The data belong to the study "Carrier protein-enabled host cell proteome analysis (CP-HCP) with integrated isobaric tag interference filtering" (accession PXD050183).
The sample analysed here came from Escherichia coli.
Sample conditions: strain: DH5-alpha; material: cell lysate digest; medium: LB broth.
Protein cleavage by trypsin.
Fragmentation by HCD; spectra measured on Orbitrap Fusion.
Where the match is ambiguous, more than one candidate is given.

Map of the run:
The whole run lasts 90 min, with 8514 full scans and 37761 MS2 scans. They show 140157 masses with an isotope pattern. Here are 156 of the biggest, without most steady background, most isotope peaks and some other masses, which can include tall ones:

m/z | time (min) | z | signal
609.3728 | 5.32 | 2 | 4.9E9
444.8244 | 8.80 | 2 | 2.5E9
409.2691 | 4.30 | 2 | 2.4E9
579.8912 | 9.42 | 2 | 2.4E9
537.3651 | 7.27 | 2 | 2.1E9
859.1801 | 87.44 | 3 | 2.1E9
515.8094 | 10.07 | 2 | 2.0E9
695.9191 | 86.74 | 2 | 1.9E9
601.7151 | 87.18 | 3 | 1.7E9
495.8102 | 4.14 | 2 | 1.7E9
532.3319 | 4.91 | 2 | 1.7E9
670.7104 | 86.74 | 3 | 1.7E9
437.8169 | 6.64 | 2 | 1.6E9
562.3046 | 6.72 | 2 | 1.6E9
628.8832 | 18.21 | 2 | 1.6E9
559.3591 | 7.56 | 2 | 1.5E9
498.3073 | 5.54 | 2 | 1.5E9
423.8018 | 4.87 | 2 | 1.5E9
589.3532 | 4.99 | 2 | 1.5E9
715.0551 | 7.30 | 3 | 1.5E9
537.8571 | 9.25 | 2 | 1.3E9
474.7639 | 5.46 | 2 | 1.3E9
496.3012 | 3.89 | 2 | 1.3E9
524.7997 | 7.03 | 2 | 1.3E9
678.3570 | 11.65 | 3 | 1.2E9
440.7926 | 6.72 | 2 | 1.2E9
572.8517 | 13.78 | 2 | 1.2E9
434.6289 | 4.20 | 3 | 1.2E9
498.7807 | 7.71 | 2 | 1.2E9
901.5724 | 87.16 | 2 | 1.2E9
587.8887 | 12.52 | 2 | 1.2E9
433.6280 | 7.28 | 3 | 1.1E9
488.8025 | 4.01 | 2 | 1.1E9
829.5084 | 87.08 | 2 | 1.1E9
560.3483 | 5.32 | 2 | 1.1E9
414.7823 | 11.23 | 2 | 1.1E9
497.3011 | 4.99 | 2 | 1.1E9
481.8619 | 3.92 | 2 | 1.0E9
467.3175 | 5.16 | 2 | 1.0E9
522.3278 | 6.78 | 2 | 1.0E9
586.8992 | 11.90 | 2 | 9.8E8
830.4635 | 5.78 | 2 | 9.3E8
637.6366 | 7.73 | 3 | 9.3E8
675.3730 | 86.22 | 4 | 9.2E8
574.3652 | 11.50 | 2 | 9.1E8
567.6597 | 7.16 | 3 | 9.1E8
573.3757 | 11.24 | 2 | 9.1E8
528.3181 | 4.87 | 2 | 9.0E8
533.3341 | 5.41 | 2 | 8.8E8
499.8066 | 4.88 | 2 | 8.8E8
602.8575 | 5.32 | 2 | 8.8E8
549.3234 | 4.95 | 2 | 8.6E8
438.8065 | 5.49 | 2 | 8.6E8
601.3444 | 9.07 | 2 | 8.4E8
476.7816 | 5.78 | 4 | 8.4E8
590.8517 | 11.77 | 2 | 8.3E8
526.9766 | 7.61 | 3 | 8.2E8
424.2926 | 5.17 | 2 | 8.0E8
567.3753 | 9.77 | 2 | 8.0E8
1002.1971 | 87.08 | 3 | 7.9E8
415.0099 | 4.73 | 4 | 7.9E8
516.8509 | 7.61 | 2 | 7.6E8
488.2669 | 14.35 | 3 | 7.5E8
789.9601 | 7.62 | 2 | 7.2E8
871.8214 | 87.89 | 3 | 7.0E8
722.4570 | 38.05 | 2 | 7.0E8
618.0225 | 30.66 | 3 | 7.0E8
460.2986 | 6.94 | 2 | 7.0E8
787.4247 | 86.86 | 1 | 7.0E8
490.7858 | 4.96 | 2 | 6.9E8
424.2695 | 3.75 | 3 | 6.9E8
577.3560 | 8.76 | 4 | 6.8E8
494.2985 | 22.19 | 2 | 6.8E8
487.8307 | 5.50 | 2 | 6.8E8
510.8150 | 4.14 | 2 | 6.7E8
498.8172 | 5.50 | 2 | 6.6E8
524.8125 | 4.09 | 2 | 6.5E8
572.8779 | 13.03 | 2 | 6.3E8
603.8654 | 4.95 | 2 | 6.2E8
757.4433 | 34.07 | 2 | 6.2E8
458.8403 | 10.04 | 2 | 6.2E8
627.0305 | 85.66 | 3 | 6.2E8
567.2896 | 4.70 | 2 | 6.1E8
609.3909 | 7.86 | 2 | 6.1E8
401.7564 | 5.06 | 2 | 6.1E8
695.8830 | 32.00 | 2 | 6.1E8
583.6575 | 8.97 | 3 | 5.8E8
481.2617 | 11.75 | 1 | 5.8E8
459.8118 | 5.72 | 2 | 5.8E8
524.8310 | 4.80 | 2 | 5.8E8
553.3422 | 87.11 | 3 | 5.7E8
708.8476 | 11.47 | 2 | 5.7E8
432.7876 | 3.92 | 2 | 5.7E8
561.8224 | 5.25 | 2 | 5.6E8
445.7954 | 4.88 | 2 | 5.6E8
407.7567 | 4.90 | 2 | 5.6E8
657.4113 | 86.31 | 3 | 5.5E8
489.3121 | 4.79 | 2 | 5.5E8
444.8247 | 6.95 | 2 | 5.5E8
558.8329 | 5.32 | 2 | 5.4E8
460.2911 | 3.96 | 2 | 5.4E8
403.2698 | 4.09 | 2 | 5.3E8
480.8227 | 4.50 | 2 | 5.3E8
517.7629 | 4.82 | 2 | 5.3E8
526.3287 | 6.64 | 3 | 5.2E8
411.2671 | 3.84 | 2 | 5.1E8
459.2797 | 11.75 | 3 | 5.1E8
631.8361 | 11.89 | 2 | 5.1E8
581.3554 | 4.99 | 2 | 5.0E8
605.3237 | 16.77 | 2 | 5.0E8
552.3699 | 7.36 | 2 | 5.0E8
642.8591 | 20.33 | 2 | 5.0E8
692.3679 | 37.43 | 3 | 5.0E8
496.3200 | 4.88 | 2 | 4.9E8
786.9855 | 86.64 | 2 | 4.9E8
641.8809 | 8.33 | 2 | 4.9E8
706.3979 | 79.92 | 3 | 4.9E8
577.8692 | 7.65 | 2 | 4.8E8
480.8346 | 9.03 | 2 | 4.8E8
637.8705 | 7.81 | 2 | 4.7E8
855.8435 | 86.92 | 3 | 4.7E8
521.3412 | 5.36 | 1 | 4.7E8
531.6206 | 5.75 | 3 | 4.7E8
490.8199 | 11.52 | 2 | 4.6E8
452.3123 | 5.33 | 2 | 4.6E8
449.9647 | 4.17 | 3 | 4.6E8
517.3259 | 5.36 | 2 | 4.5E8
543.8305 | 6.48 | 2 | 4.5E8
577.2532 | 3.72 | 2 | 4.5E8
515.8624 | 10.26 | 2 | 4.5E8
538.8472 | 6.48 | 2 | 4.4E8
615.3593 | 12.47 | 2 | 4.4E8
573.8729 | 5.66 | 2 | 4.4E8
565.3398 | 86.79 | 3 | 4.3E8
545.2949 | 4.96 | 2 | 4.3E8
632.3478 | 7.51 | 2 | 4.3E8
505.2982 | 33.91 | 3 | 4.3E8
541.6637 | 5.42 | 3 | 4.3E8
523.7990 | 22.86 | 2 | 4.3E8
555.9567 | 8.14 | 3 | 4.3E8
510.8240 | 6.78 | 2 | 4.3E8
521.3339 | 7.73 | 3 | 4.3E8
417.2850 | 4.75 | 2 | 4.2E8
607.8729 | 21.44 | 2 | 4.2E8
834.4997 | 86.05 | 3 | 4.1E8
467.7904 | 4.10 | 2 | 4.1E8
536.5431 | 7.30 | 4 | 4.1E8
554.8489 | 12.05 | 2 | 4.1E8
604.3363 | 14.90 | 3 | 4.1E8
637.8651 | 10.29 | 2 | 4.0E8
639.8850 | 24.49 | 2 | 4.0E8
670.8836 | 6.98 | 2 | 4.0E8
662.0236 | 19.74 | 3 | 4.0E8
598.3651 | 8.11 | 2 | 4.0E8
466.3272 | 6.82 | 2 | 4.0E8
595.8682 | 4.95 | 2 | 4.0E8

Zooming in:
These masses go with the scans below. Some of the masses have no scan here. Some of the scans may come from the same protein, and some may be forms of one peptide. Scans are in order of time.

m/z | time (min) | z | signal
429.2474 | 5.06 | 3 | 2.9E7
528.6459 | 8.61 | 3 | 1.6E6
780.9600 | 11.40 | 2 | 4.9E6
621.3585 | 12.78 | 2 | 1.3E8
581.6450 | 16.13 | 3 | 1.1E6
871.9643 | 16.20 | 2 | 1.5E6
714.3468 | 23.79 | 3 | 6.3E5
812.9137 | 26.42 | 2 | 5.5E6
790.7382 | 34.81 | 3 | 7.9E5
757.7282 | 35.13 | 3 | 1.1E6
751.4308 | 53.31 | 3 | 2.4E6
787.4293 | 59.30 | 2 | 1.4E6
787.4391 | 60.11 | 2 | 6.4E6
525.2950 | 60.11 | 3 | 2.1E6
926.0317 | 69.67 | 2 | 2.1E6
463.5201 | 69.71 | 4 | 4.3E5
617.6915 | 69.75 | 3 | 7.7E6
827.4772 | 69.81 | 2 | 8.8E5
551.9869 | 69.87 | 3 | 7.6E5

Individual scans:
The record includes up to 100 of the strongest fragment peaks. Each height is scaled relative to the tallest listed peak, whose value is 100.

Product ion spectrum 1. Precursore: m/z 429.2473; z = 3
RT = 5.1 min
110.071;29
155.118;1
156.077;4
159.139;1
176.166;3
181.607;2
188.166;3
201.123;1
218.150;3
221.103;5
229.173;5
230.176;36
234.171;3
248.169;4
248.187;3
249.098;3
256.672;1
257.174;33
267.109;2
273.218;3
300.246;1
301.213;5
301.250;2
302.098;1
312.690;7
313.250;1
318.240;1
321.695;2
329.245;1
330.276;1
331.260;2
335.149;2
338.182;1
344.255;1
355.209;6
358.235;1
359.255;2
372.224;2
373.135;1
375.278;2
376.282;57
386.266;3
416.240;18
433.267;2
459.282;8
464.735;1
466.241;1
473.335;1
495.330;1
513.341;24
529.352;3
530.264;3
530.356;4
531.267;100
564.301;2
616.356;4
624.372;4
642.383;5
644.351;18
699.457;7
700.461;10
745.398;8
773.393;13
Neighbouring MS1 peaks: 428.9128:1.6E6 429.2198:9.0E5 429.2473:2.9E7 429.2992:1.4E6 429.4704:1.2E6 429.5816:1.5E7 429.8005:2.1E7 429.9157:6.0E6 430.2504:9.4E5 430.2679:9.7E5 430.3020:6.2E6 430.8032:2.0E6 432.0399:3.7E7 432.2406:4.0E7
Peak annotations: 110.071 H immonium; 257.174 y2^2; 273.218 a1; 301.213 b1; 312.690 y3-H2O^2; 321.695 y3^2; 359.255 y1-NH3; 376.282 y1; 416.240 b2; 495.330 y2-H2O; 513.341 y2; 531.267 b3; 616.356 a4; 624.372 y3-H2O; 642.383 y3; 644.351 b4; 745.398 a5; 773.393 b5
Hits: {"[TMT6plex]-ADDLEHK[TMT6plex]": "firm"}
From: ATP-dependent RNA helicase SrmB (srmB, P21507)

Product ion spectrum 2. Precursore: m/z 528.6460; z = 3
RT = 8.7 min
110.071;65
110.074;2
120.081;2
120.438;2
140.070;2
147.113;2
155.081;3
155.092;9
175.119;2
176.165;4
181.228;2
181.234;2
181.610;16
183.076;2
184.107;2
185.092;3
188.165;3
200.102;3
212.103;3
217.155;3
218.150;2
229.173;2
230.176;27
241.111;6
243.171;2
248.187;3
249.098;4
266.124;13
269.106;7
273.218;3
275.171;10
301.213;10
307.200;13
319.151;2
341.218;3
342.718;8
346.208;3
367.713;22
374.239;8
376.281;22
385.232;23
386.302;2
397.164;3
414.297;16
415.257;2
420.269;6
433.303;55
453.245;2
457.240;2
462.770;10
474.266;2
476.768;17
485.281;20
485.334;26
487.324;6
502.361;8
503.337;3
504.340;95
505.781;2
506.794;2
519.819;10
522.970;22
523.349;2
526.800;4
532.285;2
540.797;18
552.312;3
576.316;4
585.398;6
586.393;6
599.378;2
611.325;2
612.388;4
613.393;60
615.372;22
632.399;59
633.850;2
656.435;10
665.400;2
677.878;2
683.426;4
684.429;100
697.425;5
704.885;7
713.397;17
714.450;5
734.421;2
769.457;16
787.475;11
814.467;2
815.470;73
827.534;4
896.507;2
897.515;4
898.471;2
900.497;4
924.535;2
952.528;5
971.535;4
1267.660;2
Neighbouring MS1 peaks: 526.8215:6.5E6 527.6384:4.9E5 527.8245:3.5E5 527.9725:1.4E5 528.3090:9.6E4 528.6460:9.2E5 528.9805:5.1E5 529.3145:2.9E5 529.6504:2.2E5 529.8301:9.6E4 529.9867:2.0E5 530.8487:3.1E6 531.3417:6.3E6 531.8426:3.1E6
Peak annotations: 110.071 H immonium; 200.102 internal-AQ; 217.155 y2^2; 241.111 internal-MH-CO; 266.124 internal-HQ; 269.106 internal-MH; 273.218 a1; 301.213 b1; 376.281 y1; 385.232 y5^2; 386.302 a2; 414.297 b2; 433.303 y2; 476.768 b7^2; 485.334 b3; 504.340 y3; 522.970 prec-NH3^3; 532.285 b8-NH3^2; 540.797 b8^2; 576.316 b9^2; 585.398 a4; 613.393 b4; 615.372 y4-NH3; 632.399 y4; 633.850 y10-NH3^2; 656.435 a5; 684.429 b5; 769.457 y5; 787.475 a6; 815.470 b6; 900.497 y6; 924.535 a7; 952.528 b7; 971.535 y7
Hits: {"[TMT6plex]-ALAQAMHQAGK[TMT6plex]": "firm"}
From: Glyoxalase ElbB (elbB, P0ABU5)

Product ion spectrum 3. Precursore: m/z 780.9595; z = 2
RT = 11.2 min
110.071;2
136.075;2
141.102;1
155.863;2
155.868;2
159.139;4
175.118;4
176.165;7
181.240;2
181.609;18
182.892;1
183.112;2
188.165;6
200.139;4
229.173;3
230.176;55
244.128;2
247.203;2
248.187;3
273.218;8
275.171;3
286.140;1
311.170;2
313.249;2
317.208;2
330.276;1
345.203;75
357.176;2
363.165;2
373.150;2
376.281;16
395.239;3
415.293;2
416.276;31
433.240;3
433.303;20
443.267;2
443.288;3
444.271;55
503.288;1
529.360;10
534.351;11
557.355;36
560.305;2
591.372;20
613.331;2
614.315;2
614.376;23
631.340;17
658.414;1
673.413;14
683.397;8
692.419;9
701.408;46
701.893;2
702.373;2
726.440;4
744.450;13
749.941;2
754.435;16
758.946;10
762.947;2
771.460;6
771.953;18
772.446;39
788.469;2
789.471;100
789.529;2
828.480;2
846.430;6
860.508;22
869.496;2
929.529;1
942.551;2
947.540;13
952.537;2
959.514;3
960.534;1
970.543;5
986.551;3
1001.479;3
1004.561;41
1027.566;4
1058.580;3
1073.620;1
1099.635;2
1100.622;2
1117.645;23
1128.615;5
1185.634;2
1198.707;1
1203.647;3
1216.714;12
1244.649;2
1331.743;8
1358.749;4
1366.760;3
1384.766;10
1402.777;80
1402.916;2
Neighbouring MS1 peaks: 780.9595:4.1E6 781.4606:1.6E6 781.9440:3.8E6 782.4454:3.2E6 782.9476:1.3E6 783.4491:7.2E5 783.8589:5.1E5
Peak annotations: 317.208 a1; 345.203 b1; 357.176 internal-SAPT; 376.281 y1; 395.239 y6^2; 416.276 a2; 433.303 y2; 444.271 b2; 529.360 a3; 534.351 y3; 557.355 b3; 591.372 y4; 614.376 b4; 673.413 a5; 683.397 b5-H2O; 692.419 y5; 701.408 b5; 744.450 a6; 754.435 b6-H2O; 771.460 y6-H2O; 771.953 prec-H2O^2; 772.446 b6; 789.471 y6; 860.508 y7; 869.496 b7; 929.529 y8-H2O; 942.551 a8; 947.540 y8; 952.537 b8-H2O; 970.543 b8; 986.551 y9-H2O; 1004.561 y9; 1027.566 b9; 1099.635 y10-H2O; 1100.622 y10-NH3; 1117.645 y10; 1128.615 b10; 1185.634 b11; 1198.707 y11-H2O; 1216.714 y11
Hits: {"[TMT6plex]-DVLGSAPTGTGK[TMT6plex]": "firm"}
From: ATP-dependent RNA helicase SrmB (srmB, P21507)

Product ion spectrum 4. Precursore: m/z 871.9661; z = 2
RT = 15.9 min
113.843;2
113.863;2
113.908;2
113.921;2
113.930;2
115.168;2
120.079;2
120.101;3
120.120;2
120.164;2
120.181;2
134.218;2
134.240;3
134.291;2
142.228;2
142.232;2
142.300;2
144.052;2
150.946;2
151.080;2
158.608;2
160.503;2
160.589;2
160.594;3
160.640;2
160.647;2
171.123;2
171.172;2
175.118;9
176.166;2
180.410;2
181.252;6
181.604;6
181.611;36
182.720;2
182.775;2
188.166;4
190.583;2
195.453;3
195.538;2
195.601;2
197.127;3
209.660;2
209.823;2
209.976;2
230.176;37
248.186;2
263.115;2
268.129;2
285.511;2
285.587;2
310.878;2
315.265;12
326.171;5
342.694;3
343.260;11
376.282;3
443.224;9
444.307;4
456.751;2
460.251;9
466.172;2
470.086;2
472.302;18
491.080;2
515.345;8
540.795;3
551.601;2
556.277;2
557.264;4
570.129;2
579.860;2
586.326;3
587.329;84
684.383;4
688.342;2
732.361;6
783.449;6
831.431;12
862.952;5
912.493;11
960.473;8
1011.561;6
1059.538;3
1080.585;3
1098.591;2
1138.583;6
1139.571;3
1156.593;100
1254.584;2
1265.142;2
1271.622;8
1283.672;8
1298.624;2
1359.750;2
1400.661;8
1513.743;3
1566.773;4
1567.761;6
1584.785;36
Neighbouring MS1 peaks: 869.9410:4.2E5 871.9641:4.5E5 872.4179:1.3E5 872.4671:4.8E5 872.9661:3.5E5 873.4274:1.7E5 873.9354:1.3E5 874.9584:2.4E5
Peak annotations: 175.118 y1; 197.127 internal-PV; 315.265 a1; 326.171 internal-PVE; 343.260 b1; 443.224 y4-NH3; 444.307 a2; 460.251 y4; 472.302 b2; 556.277 y5-H2O; 557.264 y5-NH3; 587.329 b3; 684.383 b4; 732.361 y7; 783.449 b5; 831.431 y8; 862.952 prec-H2O^2; 912.493 b6; 960.473 y9; 1011.561 b7; 1059.538 y10; 1080.585 b8-H2O; 1098.591 b8; 1138.583 y11-H2O; 1139.571 y11-NH3; 1156.593 y11; 1254.584 y12-NH3; 1271.622 y12; 1283.672 b10; 1400.661 y13
Hits: {"[TMT6plex]-LEDPVEVSANPSTR": "firm"}
From: ATP-dependent RNA helicase SrmB (srmB, P21507)

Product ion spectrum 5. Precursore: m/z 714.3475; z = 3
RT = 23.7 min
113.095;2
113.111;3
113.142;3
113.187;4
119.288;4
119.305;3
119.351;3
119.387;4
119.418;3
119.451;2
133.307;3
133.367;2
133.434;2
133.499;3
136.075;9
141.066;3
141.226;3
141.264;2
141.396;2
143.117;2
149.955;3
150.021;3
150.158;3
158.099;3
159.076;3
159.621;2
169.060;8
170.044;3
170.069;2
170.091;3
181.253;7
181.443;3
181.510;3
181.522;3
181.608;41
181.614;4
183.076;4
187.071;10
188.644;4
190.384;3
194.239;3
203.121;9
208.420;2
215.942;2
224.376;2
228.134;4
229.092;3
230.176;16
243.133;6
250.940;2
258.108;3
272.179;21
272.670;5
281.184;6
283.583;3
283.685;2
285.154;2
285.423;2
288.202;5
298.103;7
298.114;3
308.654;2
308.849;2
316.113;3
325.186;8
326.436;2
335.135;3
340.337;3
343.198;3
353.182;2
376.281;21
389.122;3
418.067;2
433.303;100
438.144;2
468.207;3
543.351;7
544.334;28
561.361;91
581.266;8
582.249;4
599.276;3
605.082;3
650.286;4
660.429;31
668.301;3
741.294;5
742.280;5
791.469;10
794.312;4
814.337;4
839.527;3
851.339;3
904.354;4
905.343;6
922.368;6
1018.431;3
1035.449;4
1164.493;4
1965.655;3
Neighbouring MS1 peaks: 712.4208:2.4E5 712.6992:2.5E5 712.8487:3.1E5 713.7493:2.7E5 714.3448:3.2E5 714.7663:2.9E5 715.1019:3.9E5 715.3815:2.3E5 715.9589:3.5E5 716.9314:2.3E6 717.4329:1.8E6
Peak annotations: 136.075 Y immonium; 159.076 internal-EG-CO; 169.060 internal-EG-H2O; 183.076 b2-H2O; 187.071 internal-EG; 188.644 y1^2; 228.134 internal-IN; 229.092 internal-NN; 243.133 internal-LE; 258.108 b3; 272.670 y3-NH3^2; 281.184 y3^2; 353.182 b4-H2O; 376.281 y1; 433.303 y2; 438.144 internal-NC[Carbamidomethyl]Y; 468.207 b5-NH3; 543.351 y3-H2O; 544.334 y3-NH3; 561.361 y3; 581.266 b6-H2O; 582.249 b6-NH3; 599.276 b6; 660.429 y4; 741.294 b7-H2O; 742.280 b7-NH3; 791.469 y5; 904.354 b8-H2O; 905.343 b8-NH3; 922.368 b8; 1018.431 b9-NH3; 1035.449 b9; 1164.493 b10
Hits: {"EAGINNC[Carbamidomethyl]YLEGEMVQGK[TMT6plex]": "firm"}
From: ATP-dependent RNA helicase SrmB (srmB, P21507)

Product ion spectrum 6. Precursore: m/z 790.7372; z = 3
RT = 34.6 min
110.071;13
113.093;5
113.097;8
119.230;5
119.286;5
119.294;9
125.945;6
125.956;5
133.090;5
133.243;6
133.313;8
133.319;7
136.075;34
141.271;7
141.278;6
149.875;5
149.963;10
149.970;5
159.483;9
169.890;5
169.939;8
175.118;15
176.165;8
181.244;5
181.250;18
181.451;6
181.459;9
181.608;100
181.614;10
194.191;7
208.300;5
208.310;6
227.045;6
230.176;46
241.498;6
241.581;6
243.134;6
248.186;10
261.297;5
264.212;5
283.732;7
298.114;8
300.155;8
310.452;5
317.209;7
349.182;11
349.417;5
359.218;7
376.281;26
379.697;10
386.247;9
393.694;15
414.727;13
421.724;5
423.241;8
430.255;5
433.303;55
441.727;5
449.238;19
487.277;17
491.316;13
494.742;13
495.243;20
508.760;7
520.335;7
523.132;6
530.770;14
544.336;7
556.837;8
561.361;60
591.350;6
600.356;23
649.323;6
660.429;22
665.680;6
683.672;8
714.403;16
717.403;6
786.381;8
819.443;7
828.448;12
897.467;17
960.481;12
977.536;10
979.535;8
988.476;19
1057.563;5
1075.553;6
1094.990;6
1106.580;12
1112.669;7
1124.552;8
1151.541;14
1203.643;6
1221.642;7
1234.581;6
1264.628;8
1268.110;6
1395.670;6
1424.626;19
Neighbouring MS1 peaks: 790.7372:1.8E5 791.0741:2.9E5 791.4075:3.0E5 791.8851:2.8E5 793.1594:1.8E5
Compared with scan 5, this peptide measures about 229.17 Da heavier. Recurring here: scan 5's y1, y2, y3 and y4. Moved by the same mass: that scan's b3 to 487.277, b6 to 828.448, b8 to 1151.541, b9 to 1264.628.
Peak annotations: 136.075 Y immonium; 359.218 b1; 376.281 y1; 430.255 b2; 433.303 y2; 487.277 b3; 544.336 y3-NH3; 561.361 y3; 600.356 b4; 660.429 y4; 714.403 b5; 828.448 b6; 960.481 a7; 977.536 y7; 988.476 b7; 1106.580 y8; 1151.541 b8; 1264.628 b9
Hits: {"[TMT6plex]-EAGINNC[Carbamidomethyl]YLEGEMVQGK[TMT6plex]": "firm"}
From: ATP-dependent RNA helicase SrmB (srmB, P21507)

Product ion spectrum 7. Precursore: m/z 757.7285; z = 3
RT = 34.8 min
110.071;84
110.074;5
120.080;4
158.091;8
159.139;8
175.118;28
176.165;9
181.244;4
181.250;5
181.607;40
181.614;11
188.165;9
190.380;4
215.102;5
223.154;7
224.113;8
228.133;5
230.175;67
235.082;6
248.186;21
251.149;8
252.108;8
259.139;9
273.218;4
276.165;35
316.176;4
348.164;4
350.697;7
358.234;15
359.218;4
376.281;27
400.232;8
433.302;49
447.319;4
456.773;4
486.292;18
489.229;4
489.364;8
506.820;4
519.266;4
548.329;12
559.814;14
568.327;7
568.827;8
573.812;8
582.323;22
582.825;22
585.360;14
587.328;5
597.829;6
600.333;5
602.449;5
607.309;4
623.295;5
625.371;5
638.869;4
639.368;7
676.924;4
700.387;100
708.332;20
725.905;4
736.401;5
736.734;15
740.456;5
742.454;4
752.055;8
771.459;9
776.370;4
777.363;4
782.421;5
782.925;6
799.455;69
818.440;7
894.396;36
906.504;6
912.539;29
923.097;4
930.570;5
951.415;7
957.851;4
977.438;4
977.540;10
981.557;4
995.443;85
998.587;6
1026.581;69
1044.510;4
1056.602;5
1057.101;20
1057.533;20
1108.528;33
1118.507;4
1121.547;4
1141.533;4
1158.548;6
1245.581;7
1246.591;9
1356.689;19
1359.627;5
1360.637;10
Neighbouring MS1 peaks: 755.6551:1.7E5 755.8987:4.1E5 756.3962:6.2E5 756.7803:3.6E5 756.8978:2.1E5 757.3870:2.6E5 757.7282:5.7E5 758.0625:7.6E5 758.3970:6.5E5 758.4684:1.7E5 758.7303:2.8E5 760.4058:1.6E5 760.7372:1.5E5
Peak annotations: 110.071 H immonium; 158.091 y1-NH3; 175.118 y1; 215.102 internal-VD; 223.154 internal-HL-CO; 224.113 internal-NH-CO; 228.133 internal-QV; 251.149 internal-HL; 252.108 internal-NH; 259.139 y2-NH3; 276.165 y2; 358.234 b1; 486.292 b2; 489.229 y4-NH3; 568.327 b3-NH3; 573.812 b8-NH3^2; 582.323 b8^2; 582.825 b8^2+i; 585.360 b3; 623.295 y11^2; 638.869 b9^2; 700.387 b4; 708.332 y6; 752.055 prec-NH3^3; 771.459 a5; 782.421 b12^2; 782.925 b12^2+i; 799.455 b5; 894.396 y8; 912.539 b6; 977.438 y9-H2O; 995.443 y9; 998.587 a7; 1026.581 b7; 1108.528 y10; 1245.581 y11; 1246.591 y11+i; 1359.627 y12
Hits: {"[TMT6plex]-QQVDVINHLTGEAMTETR": "firm"}
From: Glyoxalase ElbB (elbB, P0ABU5)
Further peaks fit a co-eluting peptide: [TMT6plex]-VEEINDDNHAEGLIGYVR, charge 3, m/z 758.06; its peaks: 587.328 b3; 906.504 y8; 977.540 y9; 1044.510 b7; 1158.548 b8

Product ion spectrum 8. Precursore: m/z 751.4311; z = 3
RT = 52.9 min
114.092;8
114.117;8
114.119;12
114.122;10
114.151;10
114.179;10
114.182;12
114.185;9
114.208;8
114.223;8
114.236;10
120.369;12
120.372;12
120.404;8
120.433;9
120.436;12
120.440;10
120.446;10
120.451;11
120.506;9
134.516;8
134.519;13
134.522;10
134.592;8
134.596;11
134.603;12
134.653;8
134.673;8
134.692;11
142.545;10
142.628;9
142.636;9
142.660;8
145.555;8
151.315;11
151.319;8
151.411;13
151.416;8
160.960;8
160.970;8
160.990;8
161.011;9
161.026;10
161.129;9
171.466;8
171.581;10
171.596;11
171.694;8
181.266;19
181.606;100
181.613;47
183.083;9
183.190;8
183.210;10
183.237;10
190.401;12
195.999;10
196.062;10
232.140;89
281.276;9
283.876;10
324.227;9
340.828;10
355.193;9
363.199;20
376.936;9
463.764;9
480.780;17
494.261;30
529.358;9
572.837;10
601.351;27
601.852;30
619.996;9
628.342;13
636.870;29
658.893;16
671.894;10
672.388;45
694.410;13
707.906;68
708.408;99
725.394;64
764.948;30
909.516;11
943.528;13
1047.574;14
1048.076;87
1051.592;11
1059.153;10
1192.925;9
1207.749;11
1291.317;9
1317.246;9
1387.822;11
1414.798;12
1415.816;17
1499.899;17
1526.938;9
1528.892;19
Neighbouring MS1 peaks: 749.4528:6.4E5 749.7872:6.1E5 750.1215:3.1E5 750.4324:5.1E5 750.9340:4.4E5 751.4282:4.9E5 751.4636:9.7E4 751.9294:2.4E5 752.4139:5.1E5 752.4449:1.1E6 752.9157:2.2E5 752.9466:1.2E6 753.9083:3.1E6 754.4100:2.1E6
Peak annotations: 232.140 y2; 363.199 y7^2; 480.780 b7^2; 494.261 internal-PPALD; 601.351 b9^2; 601.852 b9^2+i; 628.342 y6; 636.870 b10^2; 672.388 b11^2; 707.906 b12^2; 708.408 b12^2+i; 725.394 y7; 909.516 y9; 943.528 b7-NH3; 1051.592 y11; 1414.798 b12
Hits: {"[TMT6plex]-GFTRPTAIQAAAIPPALDGR": "good"}
From: ATP-dependent RNA helicase SrmB (srmB, P21507)

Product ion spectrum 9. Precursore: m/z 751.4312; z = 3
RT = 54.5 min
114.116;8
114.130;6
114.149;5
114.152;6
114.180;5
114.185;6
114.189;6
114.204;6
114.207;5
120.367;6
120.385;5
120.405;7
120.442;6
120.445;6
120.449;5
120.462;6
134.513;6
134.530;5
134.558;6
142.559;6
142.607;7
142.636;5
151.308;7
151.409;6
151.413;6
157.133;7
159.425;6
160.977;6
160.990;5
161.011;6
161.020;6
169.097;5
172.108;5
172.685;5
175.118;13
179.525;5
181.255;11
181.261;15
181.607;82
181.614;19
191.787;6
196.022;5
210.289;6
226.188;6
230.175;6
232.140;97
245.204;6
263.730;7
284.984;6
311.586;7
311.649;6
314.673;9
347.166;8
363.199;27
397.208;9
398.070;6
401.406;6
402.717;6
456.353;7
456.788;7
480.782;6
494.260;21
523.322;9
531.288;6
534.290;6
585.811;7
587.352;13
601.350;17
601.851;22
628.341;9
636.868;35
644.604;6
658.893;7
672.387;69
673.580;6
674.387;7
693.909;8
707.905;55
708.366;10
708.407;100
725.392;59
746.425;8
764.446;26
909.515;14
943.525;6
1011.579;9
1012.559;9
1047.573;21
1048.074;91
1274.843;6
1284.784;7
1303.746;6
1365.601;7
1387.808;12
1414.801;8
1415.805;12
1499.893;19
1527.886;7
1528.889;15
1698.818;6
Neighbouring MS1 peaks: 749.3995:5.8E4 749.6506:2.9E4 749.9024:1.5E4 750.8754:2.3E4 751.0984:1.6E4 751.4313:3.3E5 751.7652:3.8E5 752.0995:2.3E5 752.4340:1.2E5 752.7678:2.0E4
The same precursor as scan 8, but 2 min later. The peaks in common include that scan's b11^2, b12, b12^2, y2, y6, y7, y7^2 and y9.
Peak annotations: 175.118 y1; 232.140 y2; 314.673 y6^2; 347.166 y3; 363.199 y7^2; 397.208 internal-PALD; 480.782 b7^2; 494.260 internal-PPALD; 531.288 y5; 601.350 b9^2; 601.851 b9^2+i; 628.341 y6; 636.868 b10^2; 672.387 b11^2; 674.387 b4-NH3; 707.905 b12^2; 708.366 y7-NH3; 725.392 y7; 764.446 b13^2; 909.515 y9; 943.525 b7-NH3; 1414.801 b12; 1415.805 b12+i; 1499.893 a13; 1527.886 b13
Hits: {"[TMT6plex]-GFTRPTAIQAAAIPPALDGR": "firm"}
From: ATP-dependent RNA helicase SrmB (srmB, P21507)

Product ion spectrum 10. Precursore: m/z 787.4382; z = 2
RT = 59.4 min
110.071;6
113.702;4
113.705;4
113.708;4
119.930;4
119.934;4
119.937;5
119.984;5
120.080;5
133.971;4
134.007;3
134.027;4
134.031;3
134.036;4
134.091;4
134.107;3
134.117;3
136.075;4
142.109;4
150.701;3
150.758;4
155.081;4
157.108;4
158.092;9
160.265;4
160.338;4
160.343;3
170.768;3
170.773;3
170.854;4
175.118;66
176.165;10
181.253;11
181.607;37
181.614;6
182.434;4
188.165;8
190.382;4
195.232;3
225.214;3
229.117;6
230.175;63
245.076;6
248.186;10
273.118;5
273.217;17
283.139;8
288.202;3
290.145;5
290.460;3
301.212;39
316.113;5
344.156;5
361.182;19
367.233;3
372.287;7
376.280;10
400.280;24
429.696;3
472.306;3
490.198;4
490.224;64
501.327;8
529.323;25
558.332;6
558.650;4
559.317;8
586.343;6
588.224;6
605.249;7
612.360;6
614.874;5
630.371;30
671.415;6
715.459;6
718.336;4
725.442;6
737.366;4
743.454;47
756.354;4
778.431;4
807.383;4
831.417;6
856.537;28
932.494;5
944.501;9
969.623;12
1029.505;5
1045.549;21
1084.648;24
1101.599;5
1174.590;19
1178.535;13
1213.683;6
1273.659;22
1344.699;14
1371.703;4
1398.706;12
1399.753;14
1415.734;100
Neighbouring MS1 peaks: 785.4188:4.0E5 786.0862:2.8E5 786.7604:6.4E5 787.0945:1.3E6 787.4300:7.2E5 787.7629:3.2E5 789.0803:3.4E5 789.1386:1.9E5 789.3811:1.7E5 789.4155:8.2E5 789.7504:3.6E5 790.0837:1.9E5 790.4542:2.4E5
Peak annotations: 157.108 y1-H2O; 158.092 y1-NH3; 175.118 y1; 229.117 internal-VE; 245.076 internal-DE; 273.118 y2-NH3; 290.145 y2; 316.113 internal-DEA; 344.156 y3-NH3; 361.182 y3; 400.280 b2; 490.224 y4; 501.327 a3; 529.323 b3; 588.224 y5-NH3; 605.249 y5; 612.360 b4-H2O; 630.371 b4; 718.336 y6; 725.442 b5-H2O; 743.454 b5; 778.431 prec-H2O^2; 831.417 y7; 856.537 b6; 944.501 y8; 969.623 b7; 1045.549 y9; 1084.648 b8; 1174.590 y10; 1213.683 b9; 1273.659 y11; 1399.753 b11
Hits: {"[TMT6plex]-AVETLILDEADR": "firm"}
From: ATP-dependent RNA helicase SrmB (srmB, P21507)

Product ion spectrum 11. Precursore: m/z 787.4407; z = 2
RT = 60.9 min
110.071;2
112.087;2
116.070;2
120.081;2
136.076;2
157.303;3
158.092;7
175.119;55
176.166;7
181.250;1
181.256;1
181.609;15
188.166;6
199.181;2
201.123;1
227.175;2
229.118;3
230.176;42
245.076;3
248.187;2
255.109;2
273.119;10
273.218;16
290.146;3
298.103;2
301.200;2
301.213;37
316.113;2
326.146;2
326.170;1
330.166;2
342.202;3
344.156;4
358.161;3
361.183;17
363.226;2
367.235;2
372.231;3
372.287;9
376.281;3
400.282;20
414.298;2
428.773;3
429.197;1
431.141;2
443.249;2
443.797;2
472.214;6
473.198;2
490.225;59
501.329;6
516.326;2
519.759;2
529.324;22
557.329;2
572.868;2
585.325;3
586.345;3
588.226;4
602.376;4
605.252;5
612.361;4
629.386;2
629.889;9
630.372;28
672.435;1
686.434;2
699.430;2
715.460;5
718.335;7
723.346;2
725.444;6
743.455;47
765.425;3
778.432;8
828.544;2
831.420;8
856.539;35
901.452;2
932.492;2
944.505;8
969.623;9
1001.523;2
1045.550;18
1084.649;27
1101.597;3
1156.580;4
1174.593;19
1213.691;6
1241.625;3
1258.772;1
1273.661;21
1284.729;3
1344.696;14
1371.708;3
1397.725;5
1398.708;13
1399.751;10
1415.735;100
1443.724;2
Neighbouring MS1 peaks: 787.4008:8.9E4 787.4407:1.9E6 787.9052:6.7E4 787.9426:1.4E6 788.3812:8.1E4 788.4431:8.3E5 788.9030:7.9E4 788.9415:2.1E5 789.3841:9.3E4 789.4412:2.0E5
Same precursor as scan 10, but 2 min later. Recurring here: that scan's y4, y5, y6, y7, y8, y9, y10 and y11.
Peak annotations: 112.087 R-NH3 immonium; 158.092 y1-NH3; 175.119 y1; 199.181 internal-LI-CO; 201.123 internal-VE-CO; 227.175 internal-LI; 229.118 internal-VE; 245.076 internal-DE; 273.119 y2-NH3; 290.146 y2; 298.103 internal-DEA-H2O; 316.113 internal-DEA; 330.166 internal-VET; 342.202 internal-ILD; 344.156 y3-NH3; 358.161 internal-LDE; 361.183 y3; 429.197 internal-LDEA; 431.141 internal-DEAD; 443.249 internal-VETL; 472.214 y4-H2O; 473.198 y4-NH3; 490.225 y4; 501.329 a3; 529.324 b3; 588.226 y5-NH3; 605.252 y5; 612.361 b4-H2O; 630.372 b4; 715.460 a5; 718.335 y6; 725.444 b5-H2O; 743.455 b5; 778.432 prec-H2O^2; 828.544 a6; 831.420 y7; 856.539 b6; 944.505 y8; 969.623 b7; 1045.550 y9; 1084.649 b8; 1156.580 y10-H2O; 1174.593 y10; 1213.691 b9; 1273.661 y11; 1284.729 b10; 1399.751 b11
Hits: {"[TMT6plex]-AVETLILDEADR": "firm"}
From: ATP-dependent RNA helicase SrmB (srmB, P21507)

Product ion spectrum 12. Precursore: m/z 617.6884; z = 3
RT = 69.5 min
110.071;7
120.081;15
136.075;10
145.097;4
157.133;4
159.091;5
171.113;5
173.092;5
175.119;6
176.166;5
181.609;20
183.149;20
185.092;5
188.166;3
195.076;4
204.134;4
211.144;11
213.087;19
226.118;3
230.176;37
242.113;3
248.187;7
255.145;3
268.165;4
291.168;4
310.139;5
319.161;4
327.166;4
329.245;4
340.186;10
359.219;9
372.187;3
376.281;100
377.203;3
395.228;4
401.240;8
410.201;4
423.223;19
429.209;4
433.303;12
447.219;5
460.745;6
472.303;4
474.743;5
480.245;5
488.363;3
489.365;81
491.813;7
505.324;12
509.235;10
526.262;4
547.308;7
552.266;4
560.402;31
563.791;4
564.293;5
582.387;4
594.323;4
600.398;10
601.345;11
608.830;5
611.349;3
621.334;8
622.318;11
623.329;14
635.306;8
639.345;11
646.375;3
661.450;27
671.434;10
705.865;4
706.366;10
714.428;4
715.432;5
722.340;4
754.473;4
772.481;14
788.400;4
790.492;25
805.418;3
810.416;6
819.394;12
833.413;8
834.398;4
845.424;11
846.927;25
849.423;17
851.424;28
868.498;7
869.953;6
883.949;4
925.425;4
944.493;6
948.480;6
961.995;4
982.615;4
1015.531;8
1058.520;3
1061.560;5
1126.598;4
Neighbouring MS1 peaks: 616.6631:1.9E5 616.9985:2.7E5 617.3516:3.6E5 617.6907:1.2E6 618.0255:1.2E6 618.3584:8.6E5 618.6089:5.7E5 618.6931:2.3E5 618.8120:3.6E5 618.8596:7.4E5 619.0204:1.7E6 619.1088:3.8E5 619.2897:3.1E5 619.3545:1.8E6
Peak annotations: 120.081 F immonium; 376.281 y1; 505.324 y2; 600.398 y3-H2O; 671.434 y4-H2O; 788.400 b5; 845.424 b6; 944.493 b7; 1015.531 b8
Hits: {"[TMT6plex]-SNLEDGVAFAIEK[TMT6plex]": "good"}
From: Sugar phosphatase YidA (yidA, P0A8Y5)

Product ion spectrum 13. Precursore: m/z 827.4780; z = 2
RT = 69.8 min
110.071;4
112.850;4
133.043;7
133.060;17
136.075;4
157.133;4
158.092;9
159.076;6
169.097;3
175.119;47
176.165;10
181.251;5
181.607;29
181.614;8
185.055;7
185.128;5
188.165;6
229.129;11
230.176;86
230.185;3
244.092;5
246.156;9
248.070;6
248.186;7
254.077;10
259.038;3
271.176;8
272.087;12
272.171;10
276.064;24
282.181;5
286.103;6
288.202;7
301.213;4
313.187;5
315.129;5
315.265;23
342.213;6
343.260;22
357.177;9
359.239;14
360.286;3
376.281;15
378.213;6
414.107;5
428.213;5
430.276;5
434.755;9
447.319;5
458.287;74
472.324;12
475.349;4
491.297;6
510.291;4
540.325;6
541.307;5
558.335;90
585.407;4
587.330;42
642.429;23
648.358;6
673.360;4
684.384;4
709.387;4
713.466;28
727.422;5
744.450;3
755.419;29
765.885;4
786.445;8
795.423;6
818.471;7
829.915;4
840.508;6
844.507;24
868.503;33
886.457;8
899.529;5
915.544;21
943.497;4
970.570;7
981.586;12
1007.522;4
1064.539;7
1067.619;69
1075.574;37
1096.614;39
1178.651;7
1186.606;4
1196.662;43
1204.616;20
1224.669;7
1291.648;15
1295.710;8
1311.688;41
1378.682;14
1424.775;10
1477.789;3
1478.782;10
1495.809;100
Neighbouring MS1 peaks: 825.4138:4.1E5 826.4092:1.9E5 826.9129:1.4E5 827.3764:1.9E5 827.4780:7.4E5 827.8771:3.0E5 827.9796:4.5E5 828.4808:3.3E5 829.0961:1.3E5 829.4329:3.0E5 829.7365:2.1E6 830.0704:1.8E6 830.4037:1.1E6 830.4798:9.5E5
Peak annotations: 157.133 internal-AI-CO; 158.092 y1-NH3; 169.097 internal-PA; 175.119 y1; 185.128 internal-AI; 229.129 y2-NH3; 244.092 internal-DQ; 246.156 y2; 282.181 internal-PAI; 313.187 internal-QAI; 315.129 internal-DQA; 315.265 a1; 342.213 y3-NH3; 343.260 b1; 357.177 internal-LDQ; 359.239 y3; 428.213 internal-LDQA; 430.276 y4; 458.287 b2; 510.291 internal-PAILD; 541.307 y5-NH3; 558.335 y5; 587.330 b3; 673.360 y6; 684.384 b4; 727.422 a5; 755.419 b5; 786.445 y7; 818.471 prec-H2O^2; 840.508 a6; 868.503 b6; 899.529 y8; 970.570 y9; 981.586 b7; 1067.619 y10; 1096.614 b8; 1178.651 y11-H2O; 1196.662 y11; 1224.669 b9; 1295.710 b10; 1311.688 y12
Hits: {"[TMT6plex]-IDEPAILDQAIAR": "firm"}
From: Sugar phosphatase YidA (yidA, P0A8Y5)

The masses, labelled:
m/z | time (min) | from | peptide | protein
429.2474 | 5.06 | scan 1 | [TMT6plex]-ADDLEHK[TMT6plex] | srmB
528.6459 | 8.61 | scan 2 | [TMT6plex]-ALAQAMHQAGK[TMT6plex] | elbB
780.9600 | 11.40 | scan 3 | [TMT6plex]-DVLGSAPTGTGK[TMT6plex] | srmB
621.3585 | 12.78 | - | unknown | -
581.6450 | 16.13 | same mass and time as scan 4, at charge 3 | [TMT6plex]-LEDPVEVSANPSTR | srmB
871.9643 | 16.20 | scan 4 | [TMT6plex]-LEDPVEVSANPSTR | srmB
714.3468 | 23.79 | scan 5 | EAGINNC[Carbamidomethyl]YLEGEMVQGK[TMT6plex] | srmB
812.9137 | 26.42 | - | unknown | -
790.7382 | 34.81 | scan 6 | [TMT6plex]-EAGINNC[Carbamidomethyl]YLEGEMVQGK[TMT6plex] | srmB
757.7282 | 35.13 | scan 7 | [TMT6plex]-QQVDVINHLTGEAMTETR | elbB
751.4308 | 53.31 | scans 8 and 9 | [TMT6plex]-GFTRPTAIQAAAIPPALDGR | srmB
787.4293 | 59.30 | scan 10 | [TMT6plex]-AVETLILDEADR | srmB
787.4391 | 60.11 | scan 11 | [TMT6plex]-AVETLILDEADR | srmB
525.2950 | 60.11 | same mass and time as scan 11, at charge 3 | [TMT6plex]-AVETLILDEADR | srmB
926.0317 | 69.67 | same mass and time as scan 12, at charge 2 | [TMT6plex]-SNLEDGVAFAIEK[TMT6plex] | yidA
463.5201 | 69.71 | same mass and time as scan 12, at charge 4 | [TMT6plex]-SNLEDGVAFAIEK[TMT6plex] | yidA
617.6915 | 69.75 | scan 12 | [TMT6plex]-SNLEDGVAFAIEK[TMT6plex] | yidA
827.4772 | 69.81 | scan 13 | [TMT6plex]-IDEPAILDQAIAR | yidA
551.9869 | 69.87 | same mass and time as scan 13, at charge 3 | [TMT6plex]-IDEPAILDQAIAR | yidA

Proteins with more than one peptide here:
- Scans 1, 3, 4, 5, 6, 8, 9, 10 and 11: 6 peptides of ATP-dependent RNA helicase SrmB (srmB, P21507). These scans cover residues 23-54, 150-161, 204-217, 229-235 and 270-286 of its 444 residues.
- Scans 2 and 7: 2 peptides of Glyoxalase ElbB (elbB, P0ABU5). These scans cover residues 44-61 and 119-129 of its 217 residues.
- Scans 12 and 13: 2 peptides of Sugar phosphatase YidA (yidA, P0A8Y5). These scans cover residues 157-169 and 254-266 of its 270 residues.